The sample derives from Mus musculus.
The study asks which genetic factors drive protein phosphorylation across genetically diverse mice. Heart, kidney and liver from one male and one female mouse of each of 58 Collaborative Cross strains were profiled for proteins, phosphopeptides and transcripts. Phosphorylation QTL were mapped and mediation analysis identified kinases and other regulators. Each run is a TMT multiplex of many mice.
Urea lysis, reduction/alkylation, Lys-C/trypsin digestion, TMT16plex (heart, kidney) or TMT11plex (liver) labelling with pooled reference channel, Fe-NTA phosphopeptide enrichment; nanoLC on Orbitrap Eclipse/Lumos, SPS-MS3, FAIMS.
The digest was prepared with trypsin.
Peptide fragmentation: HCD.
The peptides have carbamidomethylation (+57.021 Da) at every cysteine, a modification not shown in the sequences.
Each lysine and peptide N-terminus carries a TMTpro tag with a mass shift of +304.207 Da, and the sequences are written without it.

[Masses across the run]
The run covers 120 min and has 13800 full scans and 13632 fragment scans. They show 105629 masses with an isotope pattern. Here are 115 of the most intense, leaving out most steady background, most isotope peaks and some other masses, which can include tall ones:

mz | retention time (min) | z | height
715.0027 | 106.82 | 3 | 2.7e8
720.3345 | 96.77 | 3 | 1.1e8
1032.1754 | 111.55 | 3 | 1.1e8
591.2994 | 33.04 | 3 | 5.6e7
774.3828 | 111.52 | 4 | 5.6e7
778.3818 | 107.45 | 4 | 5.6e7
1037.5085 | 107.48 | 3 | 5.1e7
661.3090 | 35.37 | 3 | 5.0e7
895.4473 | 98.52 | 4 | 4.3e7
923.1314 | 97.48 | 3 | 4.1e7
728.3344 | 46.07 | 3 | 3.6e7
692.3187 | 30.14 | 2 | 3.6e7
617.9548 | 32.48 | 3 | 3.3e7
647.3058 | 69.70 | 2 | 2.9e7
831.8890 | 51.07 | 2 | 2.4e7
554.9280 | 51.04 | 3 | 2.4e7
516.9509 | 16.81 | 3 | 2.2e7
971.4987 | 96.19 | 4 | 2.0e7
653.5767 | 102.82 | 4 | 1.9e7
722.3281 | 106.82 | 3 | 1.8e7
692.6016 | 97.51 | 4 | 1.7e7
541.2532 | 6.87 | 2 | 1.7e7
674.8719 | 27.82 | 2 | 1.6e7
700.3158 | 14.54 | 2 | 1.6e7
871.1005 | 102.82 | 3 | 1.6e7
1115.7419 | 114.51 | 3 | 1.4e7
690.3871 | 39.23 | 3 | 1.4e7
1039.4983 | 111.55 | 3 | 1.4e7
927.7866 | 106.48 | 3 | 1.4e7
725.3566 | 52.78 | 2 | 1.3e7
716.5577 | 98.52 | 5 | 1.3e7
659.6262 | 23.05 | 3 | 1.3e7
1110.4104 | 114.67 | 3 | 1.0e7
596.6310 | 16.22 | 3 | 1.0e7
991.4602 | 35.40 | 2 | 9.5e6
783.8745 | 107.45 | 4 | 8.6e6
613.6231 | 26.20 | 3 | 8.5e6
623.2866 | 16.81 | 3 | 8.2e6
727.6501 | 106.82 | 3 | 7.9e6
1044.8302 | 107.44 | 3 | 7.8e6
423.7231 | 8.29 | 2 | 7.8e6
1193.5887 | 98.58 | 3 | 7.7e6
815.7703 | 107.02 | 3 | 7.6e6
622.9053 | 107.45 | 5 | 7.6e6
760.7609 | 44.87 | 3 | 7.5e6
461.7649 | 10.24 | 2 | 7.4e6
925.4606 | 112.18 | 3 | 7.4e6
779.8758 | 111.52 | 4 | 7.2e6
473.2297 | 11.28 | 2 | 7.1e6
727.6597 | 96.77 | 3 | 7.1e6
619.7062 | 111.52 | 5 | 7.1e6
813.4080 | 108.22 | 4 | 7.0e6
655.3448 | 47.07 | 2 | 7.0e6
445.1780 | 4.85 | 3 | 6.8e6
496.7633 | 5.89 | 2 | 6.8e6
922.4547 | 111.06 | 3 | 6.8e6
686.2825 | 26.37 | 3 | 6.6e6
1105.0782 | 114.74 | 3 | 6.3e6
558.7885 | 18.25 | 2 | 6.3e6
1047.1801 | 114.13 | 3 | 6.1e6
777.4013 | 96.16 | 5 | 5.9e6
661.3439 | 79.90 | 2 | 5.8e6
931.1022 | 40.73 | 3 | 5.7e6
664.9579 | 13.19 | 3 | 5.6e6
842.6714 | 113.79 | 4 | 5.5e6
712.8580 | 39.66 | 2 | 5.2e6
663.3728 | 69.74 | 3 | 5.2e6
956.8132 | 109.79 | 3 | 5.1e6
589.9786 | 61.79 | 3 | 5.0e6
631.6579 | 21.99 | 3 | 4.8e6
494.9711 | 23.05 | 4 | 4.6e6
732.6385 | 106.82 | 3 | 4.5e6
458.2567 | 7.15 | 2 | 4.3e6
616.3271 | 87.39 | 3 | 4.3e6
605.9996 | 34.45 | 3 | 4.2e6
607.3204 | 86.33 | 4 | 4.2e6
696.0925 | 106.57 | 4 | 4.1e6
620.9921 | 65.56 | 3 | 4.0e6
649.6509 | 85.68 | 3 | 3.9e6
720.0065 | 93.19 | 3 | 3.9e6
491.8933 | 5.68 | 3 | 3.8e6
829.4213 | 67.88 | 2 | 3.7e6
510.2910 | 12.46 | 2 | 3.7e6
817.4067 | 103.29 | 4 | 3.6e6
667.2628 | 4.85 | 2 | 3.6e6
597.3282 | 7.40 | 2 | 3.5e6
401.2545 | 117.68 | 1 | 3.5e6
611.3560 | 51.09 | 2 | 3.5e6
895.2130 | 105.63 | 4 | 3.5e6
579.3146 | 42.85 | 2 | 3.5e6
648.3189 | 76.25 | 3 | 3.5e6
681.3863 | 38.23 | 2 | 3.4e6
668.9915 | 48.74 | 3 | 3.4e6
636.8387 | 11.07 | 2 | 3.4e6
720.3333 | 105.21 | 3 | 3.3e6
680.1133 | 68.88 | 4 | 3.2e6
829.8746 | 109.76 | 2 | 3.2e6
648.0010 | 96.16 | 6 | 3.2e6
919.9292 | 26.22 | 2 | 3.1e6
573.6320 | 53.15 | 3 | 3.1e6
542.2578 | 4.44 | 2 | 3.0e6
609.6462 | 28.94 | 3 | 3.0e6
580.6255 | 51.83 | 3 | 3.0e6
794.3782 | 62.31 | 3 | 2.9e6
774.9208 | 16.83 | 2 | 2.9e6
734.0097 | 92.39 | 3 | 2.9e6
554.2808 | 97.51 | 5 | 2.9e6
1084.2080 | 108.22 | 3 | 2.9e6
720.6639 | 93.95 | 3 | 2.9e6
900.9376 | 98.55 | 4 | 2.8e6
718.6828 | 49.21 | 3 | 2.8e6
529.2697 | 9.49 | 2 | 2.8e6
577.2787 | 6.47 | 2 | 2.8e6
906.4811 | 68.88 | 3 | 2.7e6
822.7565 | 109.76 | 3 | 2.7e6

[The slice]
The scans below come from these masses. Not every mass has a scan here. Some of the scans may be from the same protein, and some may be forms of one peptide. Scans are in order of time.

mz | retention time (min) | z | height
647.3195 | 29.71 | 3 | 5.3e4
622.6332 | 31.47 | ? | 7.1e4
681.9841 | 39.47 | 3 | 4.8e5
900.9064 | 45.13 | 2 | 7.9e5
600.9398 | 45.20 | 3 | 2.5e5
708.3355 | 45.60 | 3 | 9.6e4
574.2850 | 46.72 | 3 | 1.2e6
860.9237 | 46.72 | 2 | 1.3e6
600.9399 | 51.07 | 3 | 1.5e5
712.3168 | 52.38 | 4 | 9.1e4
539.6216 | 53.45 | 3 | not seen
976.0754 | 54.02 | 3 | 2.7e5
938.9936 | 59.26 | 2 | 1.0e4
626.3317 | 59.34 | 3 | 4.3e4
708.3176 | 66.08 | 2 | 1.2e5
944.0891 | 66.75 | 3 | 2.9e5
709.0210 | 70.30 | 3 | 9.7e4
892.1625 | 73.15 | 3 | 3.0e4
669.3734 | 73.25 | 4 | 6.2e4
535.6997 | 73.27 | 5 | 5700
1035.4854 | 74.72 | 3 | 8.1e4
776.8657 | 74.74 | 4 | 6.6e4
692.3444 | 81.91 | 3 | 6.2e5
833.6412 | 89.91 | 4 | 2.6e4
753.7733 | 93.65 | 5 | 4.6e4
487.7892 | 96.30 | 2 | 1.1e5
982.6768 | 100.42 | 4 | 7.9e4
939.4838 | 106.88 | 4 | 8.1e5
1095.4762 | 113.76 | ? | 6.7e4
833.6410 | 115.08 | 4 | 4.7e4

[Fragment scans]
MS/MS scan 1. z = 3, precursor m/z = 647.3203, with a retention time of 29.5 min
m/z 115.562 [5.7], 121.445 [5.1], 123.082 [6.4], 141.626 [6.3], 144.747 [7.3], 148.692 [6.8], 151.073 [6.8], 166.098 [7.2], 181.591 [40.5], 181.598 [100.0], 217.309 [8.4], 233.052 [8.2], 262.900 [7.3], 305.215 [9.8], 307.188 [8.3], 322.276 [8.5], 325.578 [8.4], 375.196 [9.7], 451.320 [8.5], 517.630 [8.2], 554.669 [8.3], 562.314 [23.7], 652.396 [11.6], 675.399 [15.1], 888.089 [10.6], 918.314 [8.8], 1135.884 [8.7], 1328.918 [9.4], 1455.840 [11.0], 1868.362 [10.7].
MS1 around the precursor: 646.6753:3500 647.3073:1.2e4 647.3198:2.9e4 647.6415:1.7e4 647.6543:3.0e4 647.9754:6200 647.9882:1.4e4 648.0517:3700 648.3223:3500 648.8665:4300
Putative IDs:
1) EQLS(ph)TSEENSK	unlikely
2) EQLSTS(ph)EENSK	unlikely
3) EQLST(ph)SEENSK	unlikely
Protein: Alpha-S2-casein (CSN1S2, P02663, Bos taurus), a common contaminant
Peak annotations for the first candidate: {"305.22": "whole tag", "451.32": "y_1", "562.31": "b_2", "652.40": "y_3", "675.40": "b_3"}

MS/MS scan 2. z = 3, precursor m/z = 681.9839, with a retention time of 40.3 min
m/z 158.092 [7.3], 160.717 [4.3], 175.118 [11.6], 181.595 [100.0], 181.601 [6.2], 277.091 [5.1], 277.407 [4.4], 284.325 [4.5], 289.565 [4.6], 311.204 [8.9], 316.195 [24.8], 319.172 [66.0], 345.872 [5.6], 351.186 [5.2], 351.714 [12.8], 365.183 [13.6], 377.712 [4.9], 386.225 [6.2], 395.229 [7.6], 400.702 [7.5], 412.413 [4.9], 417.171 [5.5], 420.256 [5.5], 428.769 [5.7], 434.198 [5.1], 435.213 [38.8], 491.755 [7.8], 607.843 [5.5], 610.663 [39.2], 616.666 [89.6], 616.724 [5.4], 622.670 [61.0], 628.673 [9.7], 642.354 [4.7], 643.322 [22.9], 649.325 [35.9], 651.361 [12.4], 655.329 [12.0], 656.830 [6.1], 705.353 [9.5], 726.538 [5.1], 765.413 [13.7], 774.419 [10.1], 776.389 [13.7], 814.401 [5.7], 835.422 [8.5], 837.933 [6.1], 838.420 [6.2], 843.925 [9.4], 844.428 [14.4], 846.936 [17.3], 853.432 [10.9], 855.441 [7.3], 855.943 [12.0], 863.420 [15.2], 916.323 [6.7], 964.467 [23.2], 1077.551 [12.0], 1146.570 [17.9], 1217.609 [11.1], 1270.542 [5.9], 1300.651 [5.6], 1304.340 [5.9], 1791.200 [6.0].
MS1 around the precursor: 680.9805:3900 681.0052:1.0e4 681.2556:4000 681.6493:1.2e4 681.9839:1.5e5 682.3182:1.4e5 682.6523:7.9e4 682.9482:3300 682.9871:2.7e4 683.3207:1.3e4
Putative IDs:
1) S(ph)RTAS(ph)LTSAASIDGSR	likely
2) SRT(ph)AS(ph)LTSAASIDGSR	unlikely
Protein: Protein NDRG2 (Ndrg2, Q9QYG0)
Peak annotations for the first candidate: {"158.09": "y_1-NH3", "175.12": "y_1", "316.20": "b_3-H3PO4^2+", "319.17": "y_3", "351.71": "b_4-H3PO4^2+", "365.18": "b_3^2+", "400.70": "b_4^2+", "417.17": "y_4-NH3", "434.20": "y_4", "435.21": "b_5-H3PO4^2+", "491.76": "b_6-H3PO4^2+", "649.33": "prec-H3PO4^3+", "656.83": "b_10-H3PO4^2+", "705.35": "y_7", "776.39": "y_8", "814.40": "b_13-H3PO4^2+", "863.42": "y_9", "964.47": "y_10", "1077.55": "y_11", "1146.57": "y_12-H3PO4", "1217.61": "y_13-H3PO4"}

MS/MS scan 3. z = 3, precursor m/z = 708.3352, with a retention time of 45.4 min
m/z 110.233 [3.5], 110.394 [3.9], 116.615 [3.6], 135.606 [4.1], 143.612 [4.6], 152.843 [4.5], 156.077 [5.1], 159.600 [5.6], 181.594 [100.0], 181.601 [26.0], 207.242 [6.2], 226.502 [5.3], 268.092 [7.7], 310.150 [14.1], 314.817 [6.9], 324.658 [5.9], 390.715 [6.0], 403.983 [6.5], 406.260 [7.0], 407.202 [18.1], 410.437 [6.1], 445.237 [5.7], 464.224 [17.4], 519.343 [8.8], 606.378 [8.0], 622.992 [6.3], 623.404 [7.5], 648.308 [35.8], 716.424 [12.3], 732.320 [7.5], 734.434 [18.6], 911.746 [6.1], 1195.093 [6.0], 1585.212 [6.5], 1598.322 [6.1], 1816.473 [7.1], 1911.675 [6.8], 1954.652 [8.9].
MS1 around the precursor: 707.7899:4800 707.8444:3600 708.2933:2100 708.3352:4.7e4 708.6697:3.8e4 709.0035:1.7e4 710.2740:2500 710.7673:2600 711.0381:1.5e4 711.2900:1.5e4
Putative IDs:
1) TLSQS(ph)SESGTLPSGPPGH	unlikely
2) TLSQSS(ph)ESGTLPSGPPGH	unlikely
3) TLSQSSES(ph)GTLPSGPPGH	unlikely
4) TLSQSSESGT(ph)LPSGPPGH	unlikely
Protein: Protein NDRG2 (Ndrg2, Q9QYG0)
Peak annotations for the first candidate: {"156.08": "y_1", "310.15": "y_3", "324.66": "y_7^2+", "406.26": "b_1", "407.20": "y_4", "464.22": "y_5", "519.34": "b_2", "606.38": "b_3", "648.31": "y_7", "716.42": "b_4-H2O", "734.43": "b_4"}

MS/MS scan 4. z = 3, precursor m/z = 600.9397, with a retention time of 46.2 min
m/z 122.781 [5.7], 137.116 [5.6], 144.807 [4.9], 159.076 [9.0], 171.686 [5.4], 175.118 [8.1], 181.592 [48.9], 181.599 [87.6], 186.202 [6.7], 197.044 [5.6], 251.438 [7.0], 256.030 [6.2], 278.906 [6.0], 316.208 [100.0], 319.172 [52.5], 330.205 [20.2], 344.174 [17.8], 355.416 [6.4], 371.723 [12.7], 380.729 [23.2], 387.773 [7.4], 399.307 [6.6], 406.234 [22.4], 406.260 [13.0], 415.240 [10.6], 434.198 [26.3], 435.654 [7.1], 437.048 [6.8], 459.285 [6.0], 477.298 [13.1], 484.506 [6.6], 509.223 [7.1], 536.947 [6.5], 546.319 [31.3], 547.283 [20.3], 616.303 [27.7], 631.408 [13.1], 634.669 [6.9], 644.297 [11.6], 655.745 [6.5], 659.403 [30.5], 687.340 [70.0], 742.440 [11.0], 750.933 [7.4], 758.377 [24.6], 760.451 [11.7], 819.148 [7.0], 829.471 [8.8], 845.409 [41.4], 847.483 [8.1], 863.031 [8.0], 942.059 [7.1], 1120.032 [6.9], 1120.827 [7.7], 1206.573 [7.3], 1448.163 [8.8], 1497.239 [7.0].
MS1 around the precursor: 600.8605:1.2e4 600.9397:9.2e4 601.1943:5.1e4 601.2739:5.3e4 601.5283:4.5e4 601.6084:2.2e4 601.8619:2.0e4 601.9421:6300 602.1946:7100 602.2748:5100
Putative IDs:
1) TAS(ph)LTSAAS(ph)IDGSR	confident
Protein: Protein NDRG2 (Ndrg2, Q9QYG0)
Peak annotations: {"159.08": "int. SA", "175.12": "y_1", "319.17": "y_3", "344.17": "y_7-H3PO4^2+", "406.26": "b_1", "434.20": "y_4", "459.29": "b_2-H2O", "477.30": "b_2", "546.32": "b_3-H3PO4", "547.28": "y_5", "616.30": "a_3", "644.30": "b_3", "659.40": "b_4-H3PO4", "687.34": "y_7-H3PO4", "758.38": "y_8-H3PO4", "760.45": "b_5-H3PO4", "845.41": "y_9-H3PO4", "847.48": "b_6-H3PO4"}

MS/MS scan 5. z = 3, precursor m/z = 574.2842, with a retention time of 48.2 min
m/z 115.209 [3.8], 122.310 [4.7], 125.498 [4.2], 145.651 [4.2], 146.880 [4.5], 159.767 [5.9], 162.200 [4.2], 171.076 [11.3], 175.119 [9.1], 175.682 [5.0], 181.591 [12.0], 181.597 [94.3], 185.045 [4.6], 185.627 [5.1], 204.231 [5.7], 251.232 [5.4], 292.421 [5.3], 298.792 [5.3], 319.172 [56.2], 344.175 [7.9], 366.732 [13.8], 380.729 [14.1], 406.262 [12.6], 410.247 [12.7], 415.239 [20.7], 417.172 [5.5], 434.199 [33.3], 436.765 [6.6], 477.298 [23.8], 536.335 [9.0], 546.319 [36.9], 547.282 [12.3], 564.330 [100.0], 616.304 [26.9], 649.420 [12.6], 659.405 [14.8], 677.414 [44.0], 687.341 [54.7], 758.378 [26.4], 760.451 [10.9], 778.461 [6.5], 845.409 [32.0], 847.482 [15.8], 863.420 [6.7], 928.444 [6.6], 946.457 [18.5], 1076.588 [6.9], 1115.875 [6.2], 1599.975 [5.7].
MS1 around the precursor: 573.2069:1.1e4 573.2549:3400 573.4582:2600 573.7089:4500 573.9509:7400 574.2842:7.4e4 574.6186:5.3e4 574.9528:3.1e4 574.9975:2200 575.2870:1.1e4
Compared with scan 4, the neutral mass is about 79.97 Da lighter. Shared peaks include that scan's b_1, b_2, y_1, y_3, y_4 and y_5. Shifted by that mass: that scan's b_3 to 564.33.
Putative IDs:
1) TASLTSAAS(ph)IDGSR	confident
Protein: Protein NDRG2 (Ndrg2, Q9QYG0)
Peak annotations: {"175.12": "y_1", "319.17": "y_3", "344.18": "y_7-H3PO4^2+", "406.26": "b_1", "417.17": "y_4-NH3", "434.20": "y_4", "477.30": "b_2", "536.34": "a_3", "546.32": "b_3-H2O", "547.28": "y_5", "564.33": "b_3", "616.30": "y_6-H3PO4", "649.42": "a_4", "659.41": "b_4-H2O", "677.41": "b_4", "687.34": "y_7-H3PO4", "758.38": "y_8-H3PO4", "760.45": "b_5-H2O", "778.46": "b_5", "845.41": "y_9-H3PO4", "847.48": "b_6-H2O", "946.46": "y_10-H3PO4", "1076.59": "b_9-H3PO4"}

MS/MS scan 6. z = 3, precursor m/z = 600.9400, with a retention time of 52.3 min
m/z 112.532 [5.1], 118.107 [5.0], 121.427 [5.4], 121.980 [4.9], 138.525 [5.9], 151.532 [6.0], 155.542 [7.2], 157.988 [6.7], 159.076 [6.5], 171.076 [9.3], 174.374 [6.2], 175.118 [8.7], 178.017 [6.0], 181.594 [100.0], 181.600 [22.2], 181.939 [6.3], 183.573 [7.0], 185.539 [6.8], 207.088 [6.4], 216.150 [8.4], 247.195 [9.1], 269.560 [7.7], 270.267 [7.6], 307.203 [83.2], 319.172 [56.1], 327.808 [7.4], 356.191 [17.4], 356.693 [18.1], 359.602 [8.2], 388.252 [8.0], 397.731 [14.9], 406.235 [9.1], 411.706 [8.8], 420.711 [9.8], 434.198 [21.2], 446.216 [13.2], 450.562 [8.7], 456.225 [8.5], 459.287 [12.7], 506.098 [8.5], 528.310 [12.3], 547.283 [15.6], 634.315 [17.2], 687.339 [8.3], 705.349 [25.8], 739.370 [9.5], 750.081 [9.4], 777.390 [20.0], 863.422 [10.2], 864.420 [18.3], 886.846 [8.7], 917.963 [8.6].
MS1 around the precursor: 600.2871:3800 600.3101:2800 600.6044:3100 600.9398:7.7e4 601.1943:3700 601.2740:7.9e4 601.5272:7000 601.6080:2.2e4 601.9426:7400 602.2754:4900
The same precursor as scan 4, but 6 min later. A modification may sit on another residue here, which would move the fragments between the two sites. Recurring here: scan 4's y_1, y_3, y_4 and y_5.
Putative IDs:
1) T(ph)AS(ph)LTSAASIDGSR	probable
2) T(ph)ASLT(ph)SAASIDGSR	unlikely
Protein: Protein NDRG2 (Ndrg2, Q9QYG0)
Peak annotations for the first candidate: {"175.12": "y_1", "319.17": "y_3", "434.20": "y_4", "459.29": "b_2-H3PO4", "547.28": "y_5", "634.32": "y_6", "687.34": "y_7-H2O", "705.35": "y_7", "739.37": "b_4-H3PO4", "863.42": "y_9"}

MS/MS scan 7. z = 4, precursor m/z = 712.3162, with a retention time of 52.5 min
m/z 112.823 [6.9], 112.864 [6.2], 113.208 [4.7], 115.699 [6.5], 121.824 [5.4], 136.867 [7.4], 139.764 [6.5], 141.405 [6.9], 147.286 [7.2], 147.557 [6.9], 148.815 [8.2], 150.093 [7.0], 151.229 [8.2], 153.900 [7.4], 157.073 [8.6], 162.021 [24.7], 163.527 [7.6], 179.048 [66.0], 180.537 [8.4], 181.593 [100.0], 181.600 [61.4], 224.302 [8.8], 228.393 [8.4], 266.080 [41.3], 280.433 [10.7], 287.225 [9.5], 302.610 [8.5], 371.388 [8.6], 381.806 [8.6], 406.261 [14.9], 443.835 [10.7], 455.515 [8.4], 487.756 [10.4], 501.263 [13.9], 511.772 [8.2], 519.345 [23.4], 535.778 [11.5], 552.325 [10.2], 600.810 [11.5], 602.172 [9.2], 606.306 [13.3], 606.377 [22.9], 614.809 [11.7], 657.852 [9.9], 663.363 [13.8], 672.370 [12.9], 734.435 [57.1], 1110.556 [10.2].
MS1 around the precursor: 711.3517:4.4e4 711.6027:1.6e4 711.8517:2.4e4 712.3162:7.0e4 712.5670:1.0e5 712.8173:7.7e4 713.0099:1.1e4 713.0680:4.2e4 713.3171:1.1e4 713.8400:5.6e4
Putative IDs:
1) TLSQS(ph)SESGTLPSGPPGHTM(ox)EVSC	possible
2) TLSQSS(ph)ESGTLPSGPPGHTM(ox)EVSC	unlikely
3) TLSQSSES(ph)GTLPSGPPGHTM(ox)EVSC	unlikely
Protein: Protein NDRG2 (Ndrg2, Q9QYG0), if the peptide is right
Peak annotations for the first candidate: {"179.05": "y_1", "266.08": "y_2", "406.26": "b_1", "519.35": "b_2", "606.38": "b_3", "734.44": "b_4"}

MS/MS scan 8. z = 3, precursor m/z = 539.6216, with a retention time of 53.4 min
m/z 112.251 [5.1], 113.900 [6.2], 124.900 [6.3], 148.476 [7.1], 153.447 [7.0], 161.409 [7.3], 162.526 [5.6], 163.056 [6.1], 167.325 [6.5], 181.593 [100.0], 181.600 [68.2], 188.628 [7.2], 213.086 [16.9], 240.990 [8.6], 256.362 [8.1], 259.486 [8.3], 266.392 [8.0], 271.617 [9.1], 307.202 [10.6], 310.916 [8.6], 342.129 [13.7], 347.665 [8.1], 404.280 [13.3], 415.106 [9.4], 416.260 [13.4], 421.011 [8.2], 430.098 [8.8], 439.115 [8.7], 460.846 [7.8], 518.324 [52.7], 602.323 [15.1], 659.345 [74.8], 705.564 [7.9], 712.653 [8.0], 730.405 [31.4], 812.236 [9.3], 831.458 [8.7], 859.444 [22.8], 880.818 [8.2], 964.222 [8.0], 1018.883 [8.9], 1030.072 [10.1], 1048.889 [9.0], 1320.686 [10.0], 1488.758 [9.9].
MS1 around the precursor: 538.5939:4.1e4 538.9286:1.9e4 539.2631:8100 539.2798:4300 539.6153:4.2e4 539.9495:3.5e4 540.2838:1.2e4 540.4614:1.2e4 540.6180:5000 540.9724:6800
Putative IDs:
1) VNPDEVGGEALGR	confident
Protein: Hemoglobin subunit beta-2 (Hbb-b2, P02089) (or a close relative)
Peak annotations: {"342.13": "int. PDE", "404.28": "b_1", "416.26": "y_4", "518.32": "b_2", "602.32": "y_6", "659.35": "y_7", "730.41": "b_4", "859.44": "b_5"}

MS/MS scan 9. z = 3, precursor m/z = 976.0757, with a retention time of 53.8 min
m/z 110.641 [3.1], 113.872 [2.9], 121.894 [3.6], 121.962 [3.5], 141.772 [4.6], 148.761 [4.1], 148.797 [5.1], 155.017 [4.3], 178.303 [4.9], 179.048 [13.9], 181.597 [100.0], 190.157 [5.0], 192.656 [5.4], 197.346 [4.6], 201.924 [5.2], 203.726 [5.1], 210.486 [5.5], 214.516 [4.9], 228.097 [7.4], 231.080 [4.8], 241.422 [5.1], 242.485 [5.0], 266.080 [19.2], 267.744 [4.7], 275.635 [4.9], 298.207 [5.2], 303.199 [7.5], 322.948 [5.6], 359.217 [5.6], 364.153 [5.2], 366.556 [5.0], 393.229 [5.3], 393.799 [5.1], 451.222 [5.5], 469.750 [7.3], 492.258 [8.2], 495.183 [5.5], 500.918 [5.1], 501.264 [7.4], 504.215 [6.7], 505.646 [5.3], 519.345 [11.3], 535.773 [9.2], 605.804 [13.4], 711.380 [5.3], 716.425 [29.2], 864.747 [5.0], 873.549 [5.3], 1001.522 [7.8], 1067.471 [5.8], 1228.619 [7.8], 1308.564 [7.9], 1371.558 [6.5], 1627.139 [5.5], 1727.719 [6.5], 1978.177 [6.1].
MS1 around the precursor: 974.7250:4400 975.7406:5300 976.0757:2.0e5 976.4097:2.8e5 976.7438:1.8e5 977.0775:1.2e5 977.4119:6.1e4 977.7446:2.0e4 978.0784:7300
Putative IDs:
1) TLS(ph)QSS(ph)ESGTLPSGPPGHTM(ox)EVSC	unlikely
2) TLS(ph)QSSES(ph)GTLPSGPPGHTM(ox)EVSC	unlikely
3) TLSQS(ph)S(ph)ESGTLPSGPPGHTM(ox)EVSC	unlikely
4) TLSQS(ph)SES(ph)GTLPSGPPGHTM(ox)EVSC	unlikely
Protein: Protein NDRG2 (Ndrg2, Q9QYG0), if the peptide is right
Peak annotations for the first candidate: {"179.05": "y_1", "266.08": "y_2", "519.35": "b_2", "716.43": "b_4-H3PO4", "1371.56": "y_13"}

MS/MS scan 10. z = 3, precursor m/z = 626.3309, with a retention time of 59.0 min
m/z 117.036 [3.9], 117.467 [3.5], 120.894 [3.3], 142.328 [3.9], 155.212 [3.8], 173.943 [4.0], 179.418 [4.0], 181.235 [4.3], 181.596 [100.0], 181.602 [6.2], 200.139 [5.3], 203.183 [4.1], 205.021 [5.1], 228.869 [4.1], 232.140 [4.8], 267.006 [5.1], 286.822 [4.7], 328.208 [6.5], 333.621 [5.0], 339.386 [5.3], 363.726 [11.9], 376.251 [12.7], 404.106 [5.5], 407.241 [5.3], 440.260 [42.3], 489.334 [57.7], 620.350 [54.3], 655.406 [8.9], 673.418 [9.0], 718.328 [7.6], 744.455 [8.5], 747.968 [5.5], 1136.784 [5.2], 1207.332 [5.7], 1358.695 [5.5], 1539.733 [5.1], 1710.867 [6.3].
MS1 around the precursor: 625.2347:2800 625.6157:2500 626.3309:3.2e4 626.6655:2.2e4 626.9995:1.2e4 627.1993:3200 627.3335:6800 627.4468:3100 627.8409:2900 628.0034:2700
Putative IDs:
1) ALPSASTQVPT(ph)PPAR	probable
Protein: Alpha-protein kinase 3 (Alpk3, Q924C5)
Peak annotations: {"376.25": "b_1", "440.26": "y_4", "489.33": "b_2", "620.35": "y_6-H3PO4", "655.41": "b_4-H2O", "673.42": "b_4", "718.33": "y_6", "744.46": "b_5"}

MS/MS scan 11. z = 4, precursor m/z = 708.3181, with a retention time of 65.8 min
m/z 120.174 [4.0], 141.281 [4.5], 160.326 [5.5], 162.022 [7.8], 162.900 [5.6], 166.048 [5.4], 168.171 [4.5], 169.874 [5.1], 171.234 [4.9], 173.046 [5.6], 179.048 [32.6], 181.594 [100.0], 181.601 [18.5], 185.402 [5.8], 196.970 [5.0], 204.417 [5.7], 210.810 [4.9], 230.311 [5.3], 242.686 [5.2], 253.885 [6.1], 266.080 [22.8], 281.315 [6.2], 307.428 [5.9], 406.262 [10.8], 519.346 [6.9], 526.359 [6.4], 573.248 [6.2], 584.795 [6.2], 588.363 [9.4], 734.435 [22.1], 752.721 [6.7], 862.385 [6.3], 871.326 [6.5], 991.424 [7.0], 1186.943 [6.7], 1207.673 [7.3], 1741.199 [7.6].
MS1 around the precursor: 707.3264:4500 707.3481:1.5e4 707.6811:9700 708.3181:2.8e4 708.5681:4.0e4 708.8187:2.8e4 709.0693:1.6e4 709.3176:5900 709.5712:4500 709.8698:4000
Putative IDs:
1) TLSQS(ph)SESGTLPSGPPGHTMEVSC	unlikely
2) TLSQSS(ph)ESGTLPSGPPGHTMEVSC	unlikely
3) TLSQSSES(ph)GTLPSGPPGHTMEVSC	unlikely
4) TLSQSSESGTLPS(ph)GPPGHTMEVSC	unlikely
Protein: Protein NDRG2 (Ndrg2, Q9QYG0), if the peptide is right
Peak annotations for the first candidate: {"179.05": "y_1", "266.08": "y_2", "406.26": "b_1", "519.35": "b_2", "588.36": "b_3-H2O", "734.44": "b_4"}

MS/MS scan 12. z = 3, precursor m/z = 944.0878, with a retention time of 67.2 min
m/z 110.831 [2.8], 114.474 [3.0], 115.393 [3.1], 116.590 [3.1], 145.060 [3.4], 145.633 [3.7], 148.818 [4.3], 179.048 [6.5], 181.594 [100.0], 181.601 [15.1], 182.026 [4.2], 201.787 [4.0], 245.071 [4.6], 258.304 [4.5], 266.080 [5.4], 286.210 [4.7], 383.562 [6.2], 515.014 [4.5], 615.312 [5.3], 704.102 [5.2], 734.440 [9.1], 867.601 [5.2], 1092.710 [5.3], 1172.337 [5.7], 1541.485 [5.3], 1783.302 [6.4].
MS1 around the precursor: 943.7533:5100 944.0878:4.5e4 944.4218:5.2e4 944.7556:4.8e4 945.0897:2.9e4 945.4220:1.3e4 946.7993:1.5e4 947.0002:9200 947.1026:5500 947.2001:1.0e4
Putative IDs:
1) TLSQSSESGTLPS(ph)GPPGHTMEVSC	unlikely
2) TLSQS(ph)SESGTLPSGPPGHTMEVSC	unlikely
3) TLSQSS(ph)ESGTLPSGPPGHTMEVSC	unlikely
4) TLSQSSESGTLPSGPPGHT(ph)MEVSC	unlikely
Protein: Protein NDRG2 (Ndrg2, Q9QYG0), if the peptide is right
Peak annotations for the first candidate: {"179.05": "y_1", "266.08": "y_2", "734.44": "b_4"}

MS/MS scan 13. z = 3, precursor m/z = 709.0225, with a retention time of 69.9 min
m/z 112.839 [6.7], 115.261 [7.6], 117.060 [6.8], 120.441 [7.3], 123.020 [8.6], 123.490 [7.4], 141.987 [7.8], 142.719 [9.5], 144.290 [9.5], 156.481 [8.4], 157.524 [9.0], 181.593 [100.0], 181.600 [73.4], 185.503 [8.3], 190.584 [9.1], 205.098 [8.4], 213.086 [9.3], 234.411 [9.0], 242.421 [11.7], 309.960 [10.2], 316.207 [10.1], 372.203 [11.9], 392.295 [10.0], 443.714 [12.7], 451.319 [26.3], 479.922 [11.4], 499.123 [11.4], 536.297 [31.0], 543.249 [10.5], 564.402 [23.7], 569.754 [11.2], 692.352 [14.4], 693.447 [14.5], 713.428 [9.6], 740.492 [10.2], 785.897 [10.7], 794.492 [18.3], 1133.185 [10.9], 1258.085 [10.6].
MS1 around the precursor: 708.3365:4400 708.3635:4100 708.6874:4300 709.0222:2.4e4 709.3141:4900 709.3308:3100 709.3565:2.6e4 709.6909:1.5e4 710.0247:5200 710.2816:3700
Putative IDs:
1) SGSSS(ph)PDSEITELK	likely
2) SGSS(ph)SPDSEITELK	unlikely
3) SGSSSPDS(ph)EITELK	unlikely
Protein: CTP synthase 1 (Ctps1, P70698)
Peak annotations for the first candidate: {"451.32": "y_1", "536.30": "b_3", "564.40": "y_2", "692.35": "b_5-H3PO4", "693.45": "y_3", "794.49": "y_4"}

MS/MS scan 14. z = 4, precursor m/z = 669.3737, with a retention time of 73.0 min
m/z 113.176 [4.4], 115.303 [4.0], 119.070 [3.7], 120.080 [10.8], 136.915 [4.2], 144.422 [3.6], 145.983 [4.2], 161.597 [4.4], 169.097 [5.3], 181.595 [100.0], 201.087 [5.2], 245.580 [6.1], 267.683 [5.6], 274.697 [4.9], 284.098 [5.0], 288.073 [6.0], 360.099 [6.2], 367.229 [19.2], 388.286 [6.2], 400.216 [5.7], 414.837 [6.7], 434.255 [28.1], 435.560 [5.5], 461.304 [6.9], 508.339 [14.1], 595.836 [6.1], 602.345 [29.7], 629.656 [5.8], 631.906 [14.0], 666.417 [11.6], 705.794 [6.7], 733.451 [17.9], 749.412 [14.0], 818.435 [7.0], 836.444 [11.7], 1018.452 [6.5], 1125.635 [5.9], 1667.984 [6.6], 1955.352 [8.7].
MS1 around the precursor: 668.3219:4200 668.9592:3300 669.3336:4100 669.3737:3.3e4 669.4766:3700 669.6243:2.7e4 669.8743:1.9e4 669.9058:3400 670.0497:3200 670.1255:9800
Putative IDs:
1) EPAFSPALQS(ph)PKPQGK	confident
Protein: Isoform 3 of Echinoderm microtubule-associated protein-like 1 (Eml1, Q05BC3-3)
Peak annotations: {"120.08": "F immonium", "169.10": "int. PA", "367.23": "y_4^2+", "434.26": "b_1", "508.34": "y_2", "602.35": "b_3", "631.91": "y_6^2+", "666.42": "y_7-H3PO4^2+", "733.45": "y_4", "749.41": "b_4", "818.44": "b_5-H2O", "836.44": "b_5"}

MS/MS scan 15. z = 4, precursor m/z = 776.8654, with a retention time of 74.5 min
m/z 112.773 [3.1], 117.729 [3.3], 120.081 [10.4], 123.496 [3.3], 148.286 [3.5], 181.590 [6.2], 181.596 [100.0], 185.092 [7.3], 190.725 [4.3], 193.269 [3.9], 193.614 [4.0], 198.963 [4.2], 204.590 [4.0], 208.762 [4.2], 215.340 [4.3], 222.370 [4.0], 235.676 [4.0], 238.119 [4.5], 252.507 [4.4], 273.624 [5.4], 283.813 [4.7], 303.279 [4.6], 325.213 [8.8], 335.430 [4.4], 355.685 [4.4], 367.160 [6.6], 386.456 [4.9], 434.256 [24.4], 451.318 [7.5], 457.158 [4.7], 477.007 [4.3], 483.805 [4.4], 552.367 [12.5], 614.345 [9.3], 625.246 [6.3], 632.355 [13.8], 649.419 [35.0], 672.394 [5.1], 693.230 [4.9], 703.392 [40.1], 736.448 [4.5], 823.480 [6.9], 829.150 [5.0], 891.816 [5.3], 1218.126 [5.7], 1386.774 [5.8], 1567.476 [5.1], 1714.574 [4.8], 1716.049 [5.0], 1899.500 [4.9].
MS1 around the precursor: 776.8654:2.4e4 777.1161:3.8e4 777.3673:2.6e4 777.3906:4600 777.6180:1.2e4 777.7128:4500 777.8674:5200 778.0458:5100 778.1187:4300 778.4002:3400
Putative IDs:
1) EPTAPAS(ph)EEEFGTTTDFSSSPTK	unlikely
2) EPTAPASEEEFGTTTDFS(ph)SSPTK	unlikely
3) EPTAPASEEEFGTT(ph)TDFSSSPTK	unlikely
4) EPTAPASEEEFGT(ph)TTDFSSSPTK	unlikely
Protein: ABI family member 3 binding protein (Abi3bp, A0A338P6S8), if the peptide is right
Peak annotations for the first candidate: {"120.08": "F immonium", "325.21": "y_3^2+", "434.26": "b_1", "451.32": "y_1", "552.37": "y_2", "614.35": "b_3-H2O", "632.36": "b_3", "649.42": "y_3", "703.39": "b_4", "736.45": "y_4", "823.48": "y_5"}

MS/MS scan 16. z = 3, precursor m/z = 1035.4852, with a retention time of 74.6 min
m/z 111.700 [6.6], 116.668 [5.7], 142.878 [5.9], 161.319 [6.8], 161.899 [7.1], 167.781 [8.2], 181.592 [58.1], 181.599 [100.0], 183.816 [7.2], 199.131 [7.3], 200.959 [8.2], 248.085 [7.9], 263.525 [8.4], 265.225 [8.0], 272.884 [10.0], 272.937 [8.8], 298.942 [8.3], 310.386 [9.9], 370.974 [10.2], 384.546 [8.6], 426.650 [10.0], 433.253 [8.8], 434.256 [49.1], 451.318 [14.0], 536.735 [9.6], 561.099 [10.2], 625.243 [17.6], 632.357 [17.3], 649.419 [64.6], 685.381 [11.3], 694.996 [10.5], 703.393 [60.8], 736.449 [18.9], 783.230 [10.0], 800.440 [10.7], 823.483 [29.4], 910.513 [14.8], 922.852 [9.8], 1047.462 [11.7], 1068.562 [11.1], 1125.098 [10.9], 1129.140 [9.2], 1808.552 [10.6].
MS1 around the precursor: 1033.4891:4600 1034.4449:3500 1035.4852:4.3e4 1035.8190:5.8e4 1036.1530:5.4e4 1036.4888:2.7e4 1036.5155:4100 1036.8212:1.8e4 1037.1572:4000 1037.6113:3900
Putative IDs:
1) EPTAPAS(ph)EEEFGTTTDFSSSPTK	likely
2) EPTAPASEEEFGTTT(ph)DFSSSPTK	unlikely
3) EPTAPASEEEFGTT(ph)TDFSSSPTK	unlikely
Protein: ABI family member 3 binding protein (Abi3bp, A0A338P6S8)
Peak annotations for the first candidate: {"434.26": "b_1", "451.32": "y_1", "632.36": "b_3", "649.42": "y_3", "685.38": "b_4-H2O", "703.39": "b_4", "736.45": "y_4", "800.44": "b_5", "823.48": "y_5", "910.51": "y_6"}

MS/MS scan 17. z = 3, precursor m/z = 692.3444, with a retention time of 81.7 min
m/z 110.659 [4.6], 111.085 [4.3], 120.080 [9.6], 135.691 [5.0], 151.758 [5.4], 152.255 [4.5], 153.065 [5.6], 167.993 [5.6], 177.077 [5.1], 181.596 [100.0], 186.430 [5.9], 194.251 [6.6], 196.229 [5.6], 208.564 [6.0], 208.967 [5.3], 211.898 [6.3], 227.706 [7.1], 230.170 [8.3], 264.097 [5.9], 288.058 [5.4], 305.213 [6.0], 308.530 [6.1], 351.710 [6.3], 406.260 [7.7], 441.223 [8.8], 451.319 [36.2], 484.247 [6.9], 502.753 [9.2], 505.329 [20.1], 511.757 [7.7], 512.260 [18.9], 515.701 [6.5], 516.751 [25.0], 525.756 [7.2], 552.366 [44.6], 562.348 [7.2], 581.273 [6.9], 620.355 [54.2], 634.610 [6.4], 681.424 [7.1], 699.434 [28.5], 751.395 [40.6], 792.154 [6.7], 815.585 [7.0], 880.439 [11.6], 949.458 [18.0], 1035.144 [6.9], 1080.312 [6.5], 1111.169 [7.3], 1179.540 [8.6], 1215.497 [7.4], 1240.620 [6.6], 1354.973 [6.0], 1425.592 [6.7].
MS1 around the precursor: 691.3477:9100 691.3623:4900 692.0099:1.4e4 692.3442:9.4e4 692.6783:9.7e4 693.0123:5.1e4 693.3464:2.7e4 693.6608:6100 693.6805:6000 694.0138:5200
Putative IDs:
1) TVDMES(ph)TEVFTK	likely
2) TVDMEST(ph)EVFTK	unlikely
Protein: Alpha-S2-casein (CSN1S2, P02663, Bos taurus), a common contaminant
Peak annotations for the first candidate: {"120.08": "F immonium", "305.21": "whole tag", "406.26": "b_1", "451.32": "y_1", "505.33": "b_2", "552.37": "y_2", "620.36": "b_3", "681.42": "y_3-H2O", "699.43": "y_3", "751.40": "b_4", "880.44": "b_5", "949.46": "b_6-H3PO4", "1179.54": "b_8-H3PO4"}

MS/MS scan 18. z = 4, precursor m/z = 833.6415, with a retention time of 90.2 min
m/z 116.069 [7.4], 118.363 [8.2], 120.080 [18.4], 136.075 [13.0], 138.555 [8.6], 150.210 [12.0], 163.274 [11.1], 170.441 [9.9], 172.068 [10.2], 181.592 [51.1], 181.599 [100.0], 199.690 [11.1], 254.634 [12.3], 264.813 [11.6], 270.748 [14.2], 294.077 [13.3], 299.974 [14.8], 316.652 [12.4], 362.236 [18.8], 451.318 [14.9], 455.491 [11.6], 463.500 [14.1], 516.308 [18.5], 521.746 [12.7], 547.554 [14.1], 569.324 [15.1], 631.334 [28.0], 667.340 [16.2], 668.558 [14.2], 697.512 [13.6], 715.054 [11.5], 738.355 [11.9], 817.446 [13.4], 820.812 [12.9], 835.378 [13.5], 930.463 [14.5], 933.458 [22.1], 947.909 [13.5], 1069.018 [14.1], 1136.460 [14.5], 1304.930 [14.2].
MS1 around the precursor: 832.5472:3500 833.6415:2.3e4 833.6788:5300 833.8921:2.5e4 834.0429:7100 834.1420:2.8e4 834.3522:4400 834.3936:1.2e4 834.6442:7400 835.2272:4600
Putative IDs:
1) GPGDTSNFDDYEEEEIRVS(ph)INEK	possible
2) GPGDTSNFDDY(ph)EEEEIRVSINEK	unlikely
3) GPGDTS(ph)NFDDYEEEEIRVSINEK	unlikely
Protein: cAMP-dependent protein kinase catalytic subunit alpha (Prkaca, P05132)
Peak annotations for the first candidate: {"120.08": "F immonium", "136.08": "Y immonium", "362.24": "b_1", "451.32": "y_1", "516.31": "b_3", "631.33": "b_4", "933.46": "b_7"}

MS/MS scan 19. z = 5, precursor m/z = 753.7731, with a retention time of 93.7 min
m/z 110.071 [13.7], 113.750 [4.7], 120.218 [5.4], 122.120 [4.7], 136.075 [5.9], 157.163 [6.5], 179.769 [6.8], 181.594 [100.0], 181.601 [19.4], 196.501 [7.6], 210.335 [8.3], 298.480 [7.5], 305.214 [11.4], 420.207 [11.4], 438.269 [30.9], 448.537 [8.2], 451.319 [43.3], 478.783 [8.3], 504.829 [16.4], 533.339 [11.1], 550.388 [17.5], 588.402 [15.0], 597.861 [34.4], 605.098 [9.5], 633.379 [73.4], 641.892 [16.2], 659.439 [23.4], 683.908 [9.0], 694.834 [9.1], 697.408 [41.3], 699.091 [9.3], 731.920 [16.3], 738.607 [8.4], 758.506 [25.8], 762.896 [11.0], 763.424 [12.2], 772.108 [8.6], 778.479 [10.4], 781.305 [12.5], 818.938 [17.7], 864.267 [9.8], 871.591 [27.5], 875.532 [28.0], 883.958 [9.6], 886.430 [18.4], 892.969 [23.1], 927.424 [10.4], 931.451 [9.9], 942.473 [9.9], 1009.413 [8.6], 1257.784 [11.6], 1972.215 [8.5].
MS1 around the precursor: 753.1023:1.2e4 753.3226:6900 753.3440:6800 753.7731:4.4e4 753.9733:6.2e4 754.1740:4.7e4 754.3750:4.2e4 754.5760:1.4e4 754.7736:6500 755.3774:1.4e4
Putative IDs:
1) LGLAVIHGEAQCTELDMDDGRHS(ph)PPMVK	confident
Protein: Phosphoribosyl pyrophosphate synthase-associated protein 1 (Prpsap1, Q9D0M1)
Peak annotations: {"110.07": "H immonium", "305.21": "whole tag", "438.27": "y_5^2+", "451.32": "y_1", "504.83": "b_7^2+", "533.34": "b_8^2+", "550.39": "y_2", "588.40": "b_3", "597.86": "b_9^2+", "633.38": "b_10^2+", "659.44": "b_4", "697.41": "b_11^2+", "758.51": "b_5", "762.90": "y_11-H3PO4^2+", "778.48": "y_4", "818.94": "b_13-H2O^2+", "871.59": "b_6", "875.53": "y_5", "883.96": "b_14-NH3^2+", "942.47": "y_14-H3PO4^2+"}

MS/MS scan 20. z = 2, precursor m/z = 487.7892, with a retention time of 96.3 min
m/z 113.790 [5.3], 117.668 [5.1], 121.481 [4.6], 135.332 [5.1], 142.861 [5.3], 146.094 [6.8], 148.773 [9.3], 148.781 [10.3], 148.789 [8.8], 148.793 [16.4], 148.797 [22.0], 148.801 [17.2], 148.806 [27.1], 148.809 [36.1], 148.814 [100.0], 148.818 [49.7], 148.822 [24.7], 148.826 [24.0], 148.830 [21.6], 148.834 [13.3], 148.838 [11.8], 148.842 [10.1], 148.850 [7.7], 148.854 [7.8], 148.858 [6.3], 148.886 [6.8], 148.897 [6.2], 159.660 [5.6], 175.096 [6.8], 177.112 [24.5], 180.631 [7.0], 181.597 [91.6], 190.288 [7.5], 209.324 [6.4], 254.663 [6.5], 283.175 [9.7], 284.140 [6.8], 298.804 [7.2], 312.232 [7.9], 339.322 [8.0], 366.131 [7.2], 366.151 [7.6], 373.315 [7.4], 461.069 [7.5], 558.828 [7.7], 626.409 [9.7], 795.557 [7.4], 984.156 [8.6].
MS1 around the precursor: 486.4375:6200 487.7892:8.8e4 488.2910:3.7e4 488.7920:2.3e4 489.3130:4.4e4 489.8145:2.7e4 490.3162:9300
Putative IDs: no reliable match

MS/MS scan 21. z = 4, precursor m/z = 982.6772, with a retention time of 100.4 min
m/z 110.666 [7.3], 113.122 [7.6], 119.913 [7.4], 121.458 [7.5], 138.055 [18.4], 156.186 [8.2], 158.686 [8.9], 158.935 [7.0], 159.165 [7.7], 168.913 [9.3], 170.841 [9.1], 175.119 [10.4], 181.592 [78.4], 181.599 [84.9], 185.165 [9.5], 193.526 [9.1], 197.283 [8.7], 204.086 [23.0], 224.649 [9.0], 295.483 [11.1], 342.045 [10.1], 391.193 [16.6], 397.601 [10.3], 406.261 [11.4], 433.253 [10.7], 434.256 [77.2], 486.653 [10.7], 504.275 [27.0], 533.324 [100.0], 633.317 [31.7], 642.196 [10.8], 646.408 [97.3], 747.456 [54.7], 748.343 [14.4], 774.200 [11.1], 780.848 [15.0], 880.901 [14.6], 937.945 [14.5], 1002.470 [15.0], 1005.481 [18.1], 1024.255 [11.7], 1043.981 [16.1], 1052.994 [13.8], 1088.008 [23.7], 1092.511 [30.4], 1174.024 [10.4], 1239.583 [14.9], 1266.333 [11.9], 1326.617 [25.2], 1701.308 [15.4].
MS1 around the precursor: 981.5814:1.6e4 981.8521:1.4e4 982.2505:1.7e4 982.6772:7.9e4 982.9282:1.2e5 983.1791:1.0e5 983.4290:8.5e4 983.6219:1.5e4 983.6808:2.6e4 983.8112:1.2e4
Putative IDs:
1) EVITSDDGSDCGDATELDIS(ph)HSFSGSLDELSER	probable
2) EVITSDDGSDCGDAT(ph)ELDISHSFSGSLDELSER	unlikely
Protein: Fibrinogen alpha chain (Fga, E9PV24)
Peak annotations for the first candidate: {"175.12": "y_1", "391.19": "y_3", "406.26": "a_1", "434.26": "b_1", "504.28": "y_4", "533.32": "b_2", "633.32": "y_5", "646.41": "b_3", "747.46": "b_4", "748.34": "y_6", "880.90": "y_16-H3PO4^2+", "1005.48": "y_9", "1088.01": "y_20-H3PO4^2+", "1092.51": "y_10", "1239.58": "y_11", "1326.62": "y_12"}

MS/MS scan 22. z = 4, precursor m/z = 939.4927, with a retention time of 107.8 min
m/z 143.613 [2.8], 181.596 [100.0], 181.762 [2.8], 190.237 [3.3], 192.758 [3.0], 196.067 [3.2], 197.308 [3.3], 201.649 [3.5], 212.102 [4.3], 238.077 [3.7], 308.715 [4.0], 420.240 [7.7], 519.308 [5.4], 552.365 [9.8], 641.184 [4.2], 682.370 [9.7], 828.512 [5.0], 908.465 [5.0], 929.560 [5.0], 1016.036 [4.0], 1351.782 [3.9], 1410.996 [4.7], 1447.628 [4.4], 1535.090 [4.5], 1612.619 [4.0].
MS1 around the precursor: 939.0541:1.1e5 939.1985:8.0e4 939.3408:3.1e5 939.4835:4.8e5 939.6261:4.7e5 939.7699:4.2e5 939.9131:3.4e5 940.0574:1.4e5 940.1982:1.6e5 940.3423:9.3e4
Putative IDs:
1) DVYPEPPSRTPAPS(ph)PQTSLPNPITYLTK	possible
2) DVYPEPPSRT(ph)PAPSPQTSLPNPITYLTK	unlikely
3) DVYPEPPSRTPAPSPQTS(ph)LPNPITYLTK	unlikely
4) DVYPEPPS(ph)RTPAPSPQTSLPNPITYLTK	unlikely
Protein: NADH dehydrogenase [ubiquinone] 1 beta subcomplex subunit 10 (Ndufb10, Q9DCS9)
Peak annotations for the first candidate: {"420.24": "b_1", "519.31": "b_2", "552.37": "y_2", "682.37": "b_3", "828.51": "y_4", "908.47": "b_5", "929.56": "y_5"}

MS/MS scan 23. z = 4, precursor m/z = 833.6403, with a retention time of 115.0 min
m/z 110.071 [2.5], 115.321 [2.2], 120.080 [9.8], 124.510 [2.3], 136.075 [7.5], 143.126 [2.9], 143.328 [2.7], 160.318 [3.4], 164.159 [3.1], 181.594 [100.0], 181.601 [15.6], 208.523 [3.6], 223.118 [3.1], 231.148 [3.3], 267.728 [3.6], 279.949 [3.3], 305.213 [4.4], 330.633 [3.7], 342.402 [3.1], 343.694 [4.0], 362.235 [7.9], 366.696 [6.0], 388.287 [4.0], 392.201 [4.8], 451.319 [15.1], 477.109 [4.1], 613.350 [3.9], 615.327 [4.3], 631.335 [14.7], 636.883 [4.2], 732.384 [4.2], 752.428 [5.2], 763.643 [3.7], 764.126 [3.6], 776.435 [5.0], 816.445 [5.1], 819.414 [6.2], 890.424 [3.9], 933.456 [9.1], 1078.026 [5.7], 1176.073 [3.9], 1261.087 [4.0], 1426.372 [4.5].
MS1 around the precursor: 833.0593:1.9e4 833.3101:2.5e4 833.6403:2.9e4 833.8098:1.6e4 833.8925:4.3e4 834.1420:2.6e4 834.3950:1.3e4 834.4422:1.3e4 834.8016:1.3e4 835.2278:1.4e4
Putative IDs:
1) GPGDTSNFDDYEEEEIRVS(ph)INEK	probable
Protein: cAMP-dependent protein kinase catalytic subunit alpha (Prkaca, P05132)
Peak annotations: {"120.08": "F immonium", "136.08": "Y immonium", "305.21": "whole tag", "362.24": "b_1", "451.32": "y_1", "615.33": "y_7^2+", "631.34": "b_4", "732.38": "b_5", "816.45": "y_11-H3PO4^2+", "819.41": "b_6", "933.46": "b_7"}

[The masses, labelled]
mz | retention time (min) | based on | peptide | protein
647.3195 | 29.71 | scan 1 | EQLS(ph)TSEENSK (site uncertain) | CSN1S2 of Bos taurus, a contaminant
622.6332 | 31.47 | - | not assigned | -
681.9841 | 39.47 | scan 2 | S(ph)RTAS(ph)LTSAASIDGSR (site uncertain) | Ndrg2
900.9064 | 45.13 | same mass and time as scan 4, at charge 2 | TAS(ph)LTSAAS(ph)IDGSR | Ndrg2
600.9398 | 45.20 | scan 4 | TAS(ph)LTSAAS(ph)IDGSR | Ndrg2
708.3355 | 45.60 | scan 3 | TLSQS(ph)SESGTLPSGPPGH (site uncertain) | Ndrg2
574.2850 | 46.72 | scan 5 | TASLTSAAS(ph)IDGSR | Ndrg2
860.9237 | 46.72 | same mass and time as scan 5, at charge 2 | TASLTSAAS(ph)IDGSR | Ndrg2
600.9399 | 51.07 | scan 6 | T(ph)AS(ph)LTSAASIDGSR (site uncertain) | Ndrg2
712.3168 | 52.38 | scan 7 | TLSQS(ph)SESGTLPSGPPGHTM(ox)EVSC (uncertain) | Ndrg2, if the peptide is right
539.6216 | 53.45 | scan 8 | VNPDEVGGEALGR | Hbb-b2 (or a close relative)
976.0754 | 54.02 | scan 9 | TLS(ph)QSS(ph)ESGTLPSGPPGHTM(ox)EVSC (only a guess) | Ndrg2, if the peptide is right
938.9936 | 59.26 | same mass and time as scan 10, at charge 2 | ALPSASTQVPT(ph)PPAR | Alpk3
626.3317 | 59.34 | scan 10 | ALPSASTQVPT(ph)PPAR | Alpk3
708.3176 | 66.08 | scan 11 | TLSQS(ph)SESGTLPSGPPGHTMEVSC (only a guess) | Ndrg2, if the peptide is right
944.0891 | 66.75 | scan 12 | TLSQSSESGTLPS(ph)GPPGHTMEVSC (only a guess) | Ndrg2, if the peptide is right
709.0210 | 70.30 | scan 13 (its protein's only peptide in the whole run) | SGSSS(ph)PDSEITELK (site uncertain) | Ctps1 (rests on one peptide)
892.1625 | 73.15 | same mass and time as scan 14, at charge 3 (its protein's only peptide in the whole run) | EPAFSPALQS(ph)PKPQGK | Eml1 (rests on one peptide)
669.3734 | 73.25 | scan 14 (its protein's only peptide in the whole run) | EPAFSPALQS(ph)PKPQGK | Eml1 (rests on one peptide)
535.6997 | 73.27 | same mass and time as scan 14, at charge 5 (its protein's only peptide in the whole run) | EPAFSPALQS(ph)PKPQGK | Eml1 (rests on one peptide)
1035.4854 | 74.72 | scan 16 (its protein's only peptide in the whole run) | EPTAPAS(ph)EEEFGTTTDFSSSPTK (site uncertain) | Abi3bp (rests on one peptide)
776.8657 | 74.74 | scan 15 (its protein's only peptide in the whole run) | EPTAPAS(ph)EEEFGTTTDFSSSPTK (only a guess) | Abi3bp, if the peptide is right (rests on one peptide)
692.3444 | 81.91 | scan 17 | TVDMES(ph)TEVFTK (site uncertain) | CSN1S2 of Bos taurus, a contaminant
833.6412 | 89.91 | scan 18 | GPGDTSNFDDYEEEEIRVS(ph)INEK (site uncertain) | Prkaca
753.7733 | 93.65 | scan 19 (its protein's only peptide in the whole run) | LGLAVIHGEAQCTELDMDDGRHS(ph)PPMVK | Prpsap1 (rests on one peptide)
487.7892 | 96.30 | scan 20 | not assigned | -
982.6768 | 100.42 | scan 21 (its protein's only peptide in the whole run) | EVITSDDGSDCGDATELDIS(ph)HSFSGSLDELSER (site uncertain) | Fga (rests on one peptide)
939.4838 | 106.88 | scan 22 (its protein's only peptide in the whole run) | DVYPEPPSRTPAPS(ph)PQTSLPNPITYLTK (site uncertain) | Ndufb10 (rests on one peptide)
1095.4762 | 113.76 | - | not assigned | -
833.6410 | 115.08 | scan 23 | GPGDTSNFDDYEEEEIRVS(ph)INEK | Prkaca

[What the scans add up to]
- Scans 1 and 17: 2 peptides of Alpha-S2-casein (CSN1S2, P02663, Bos taurus), a common contaminant. These scans cover residues 141-151 and 153-164 of its 222 residues.
- Scans 2, 3, 4, 5 and 6: 3 peptides of Protein NDRG2 (Ndrg2, Q9QYG0). These scans cover residues 328-343 and 348-365 of its 371 residues. Scans 7, 9, 11 and 12 may belong here too.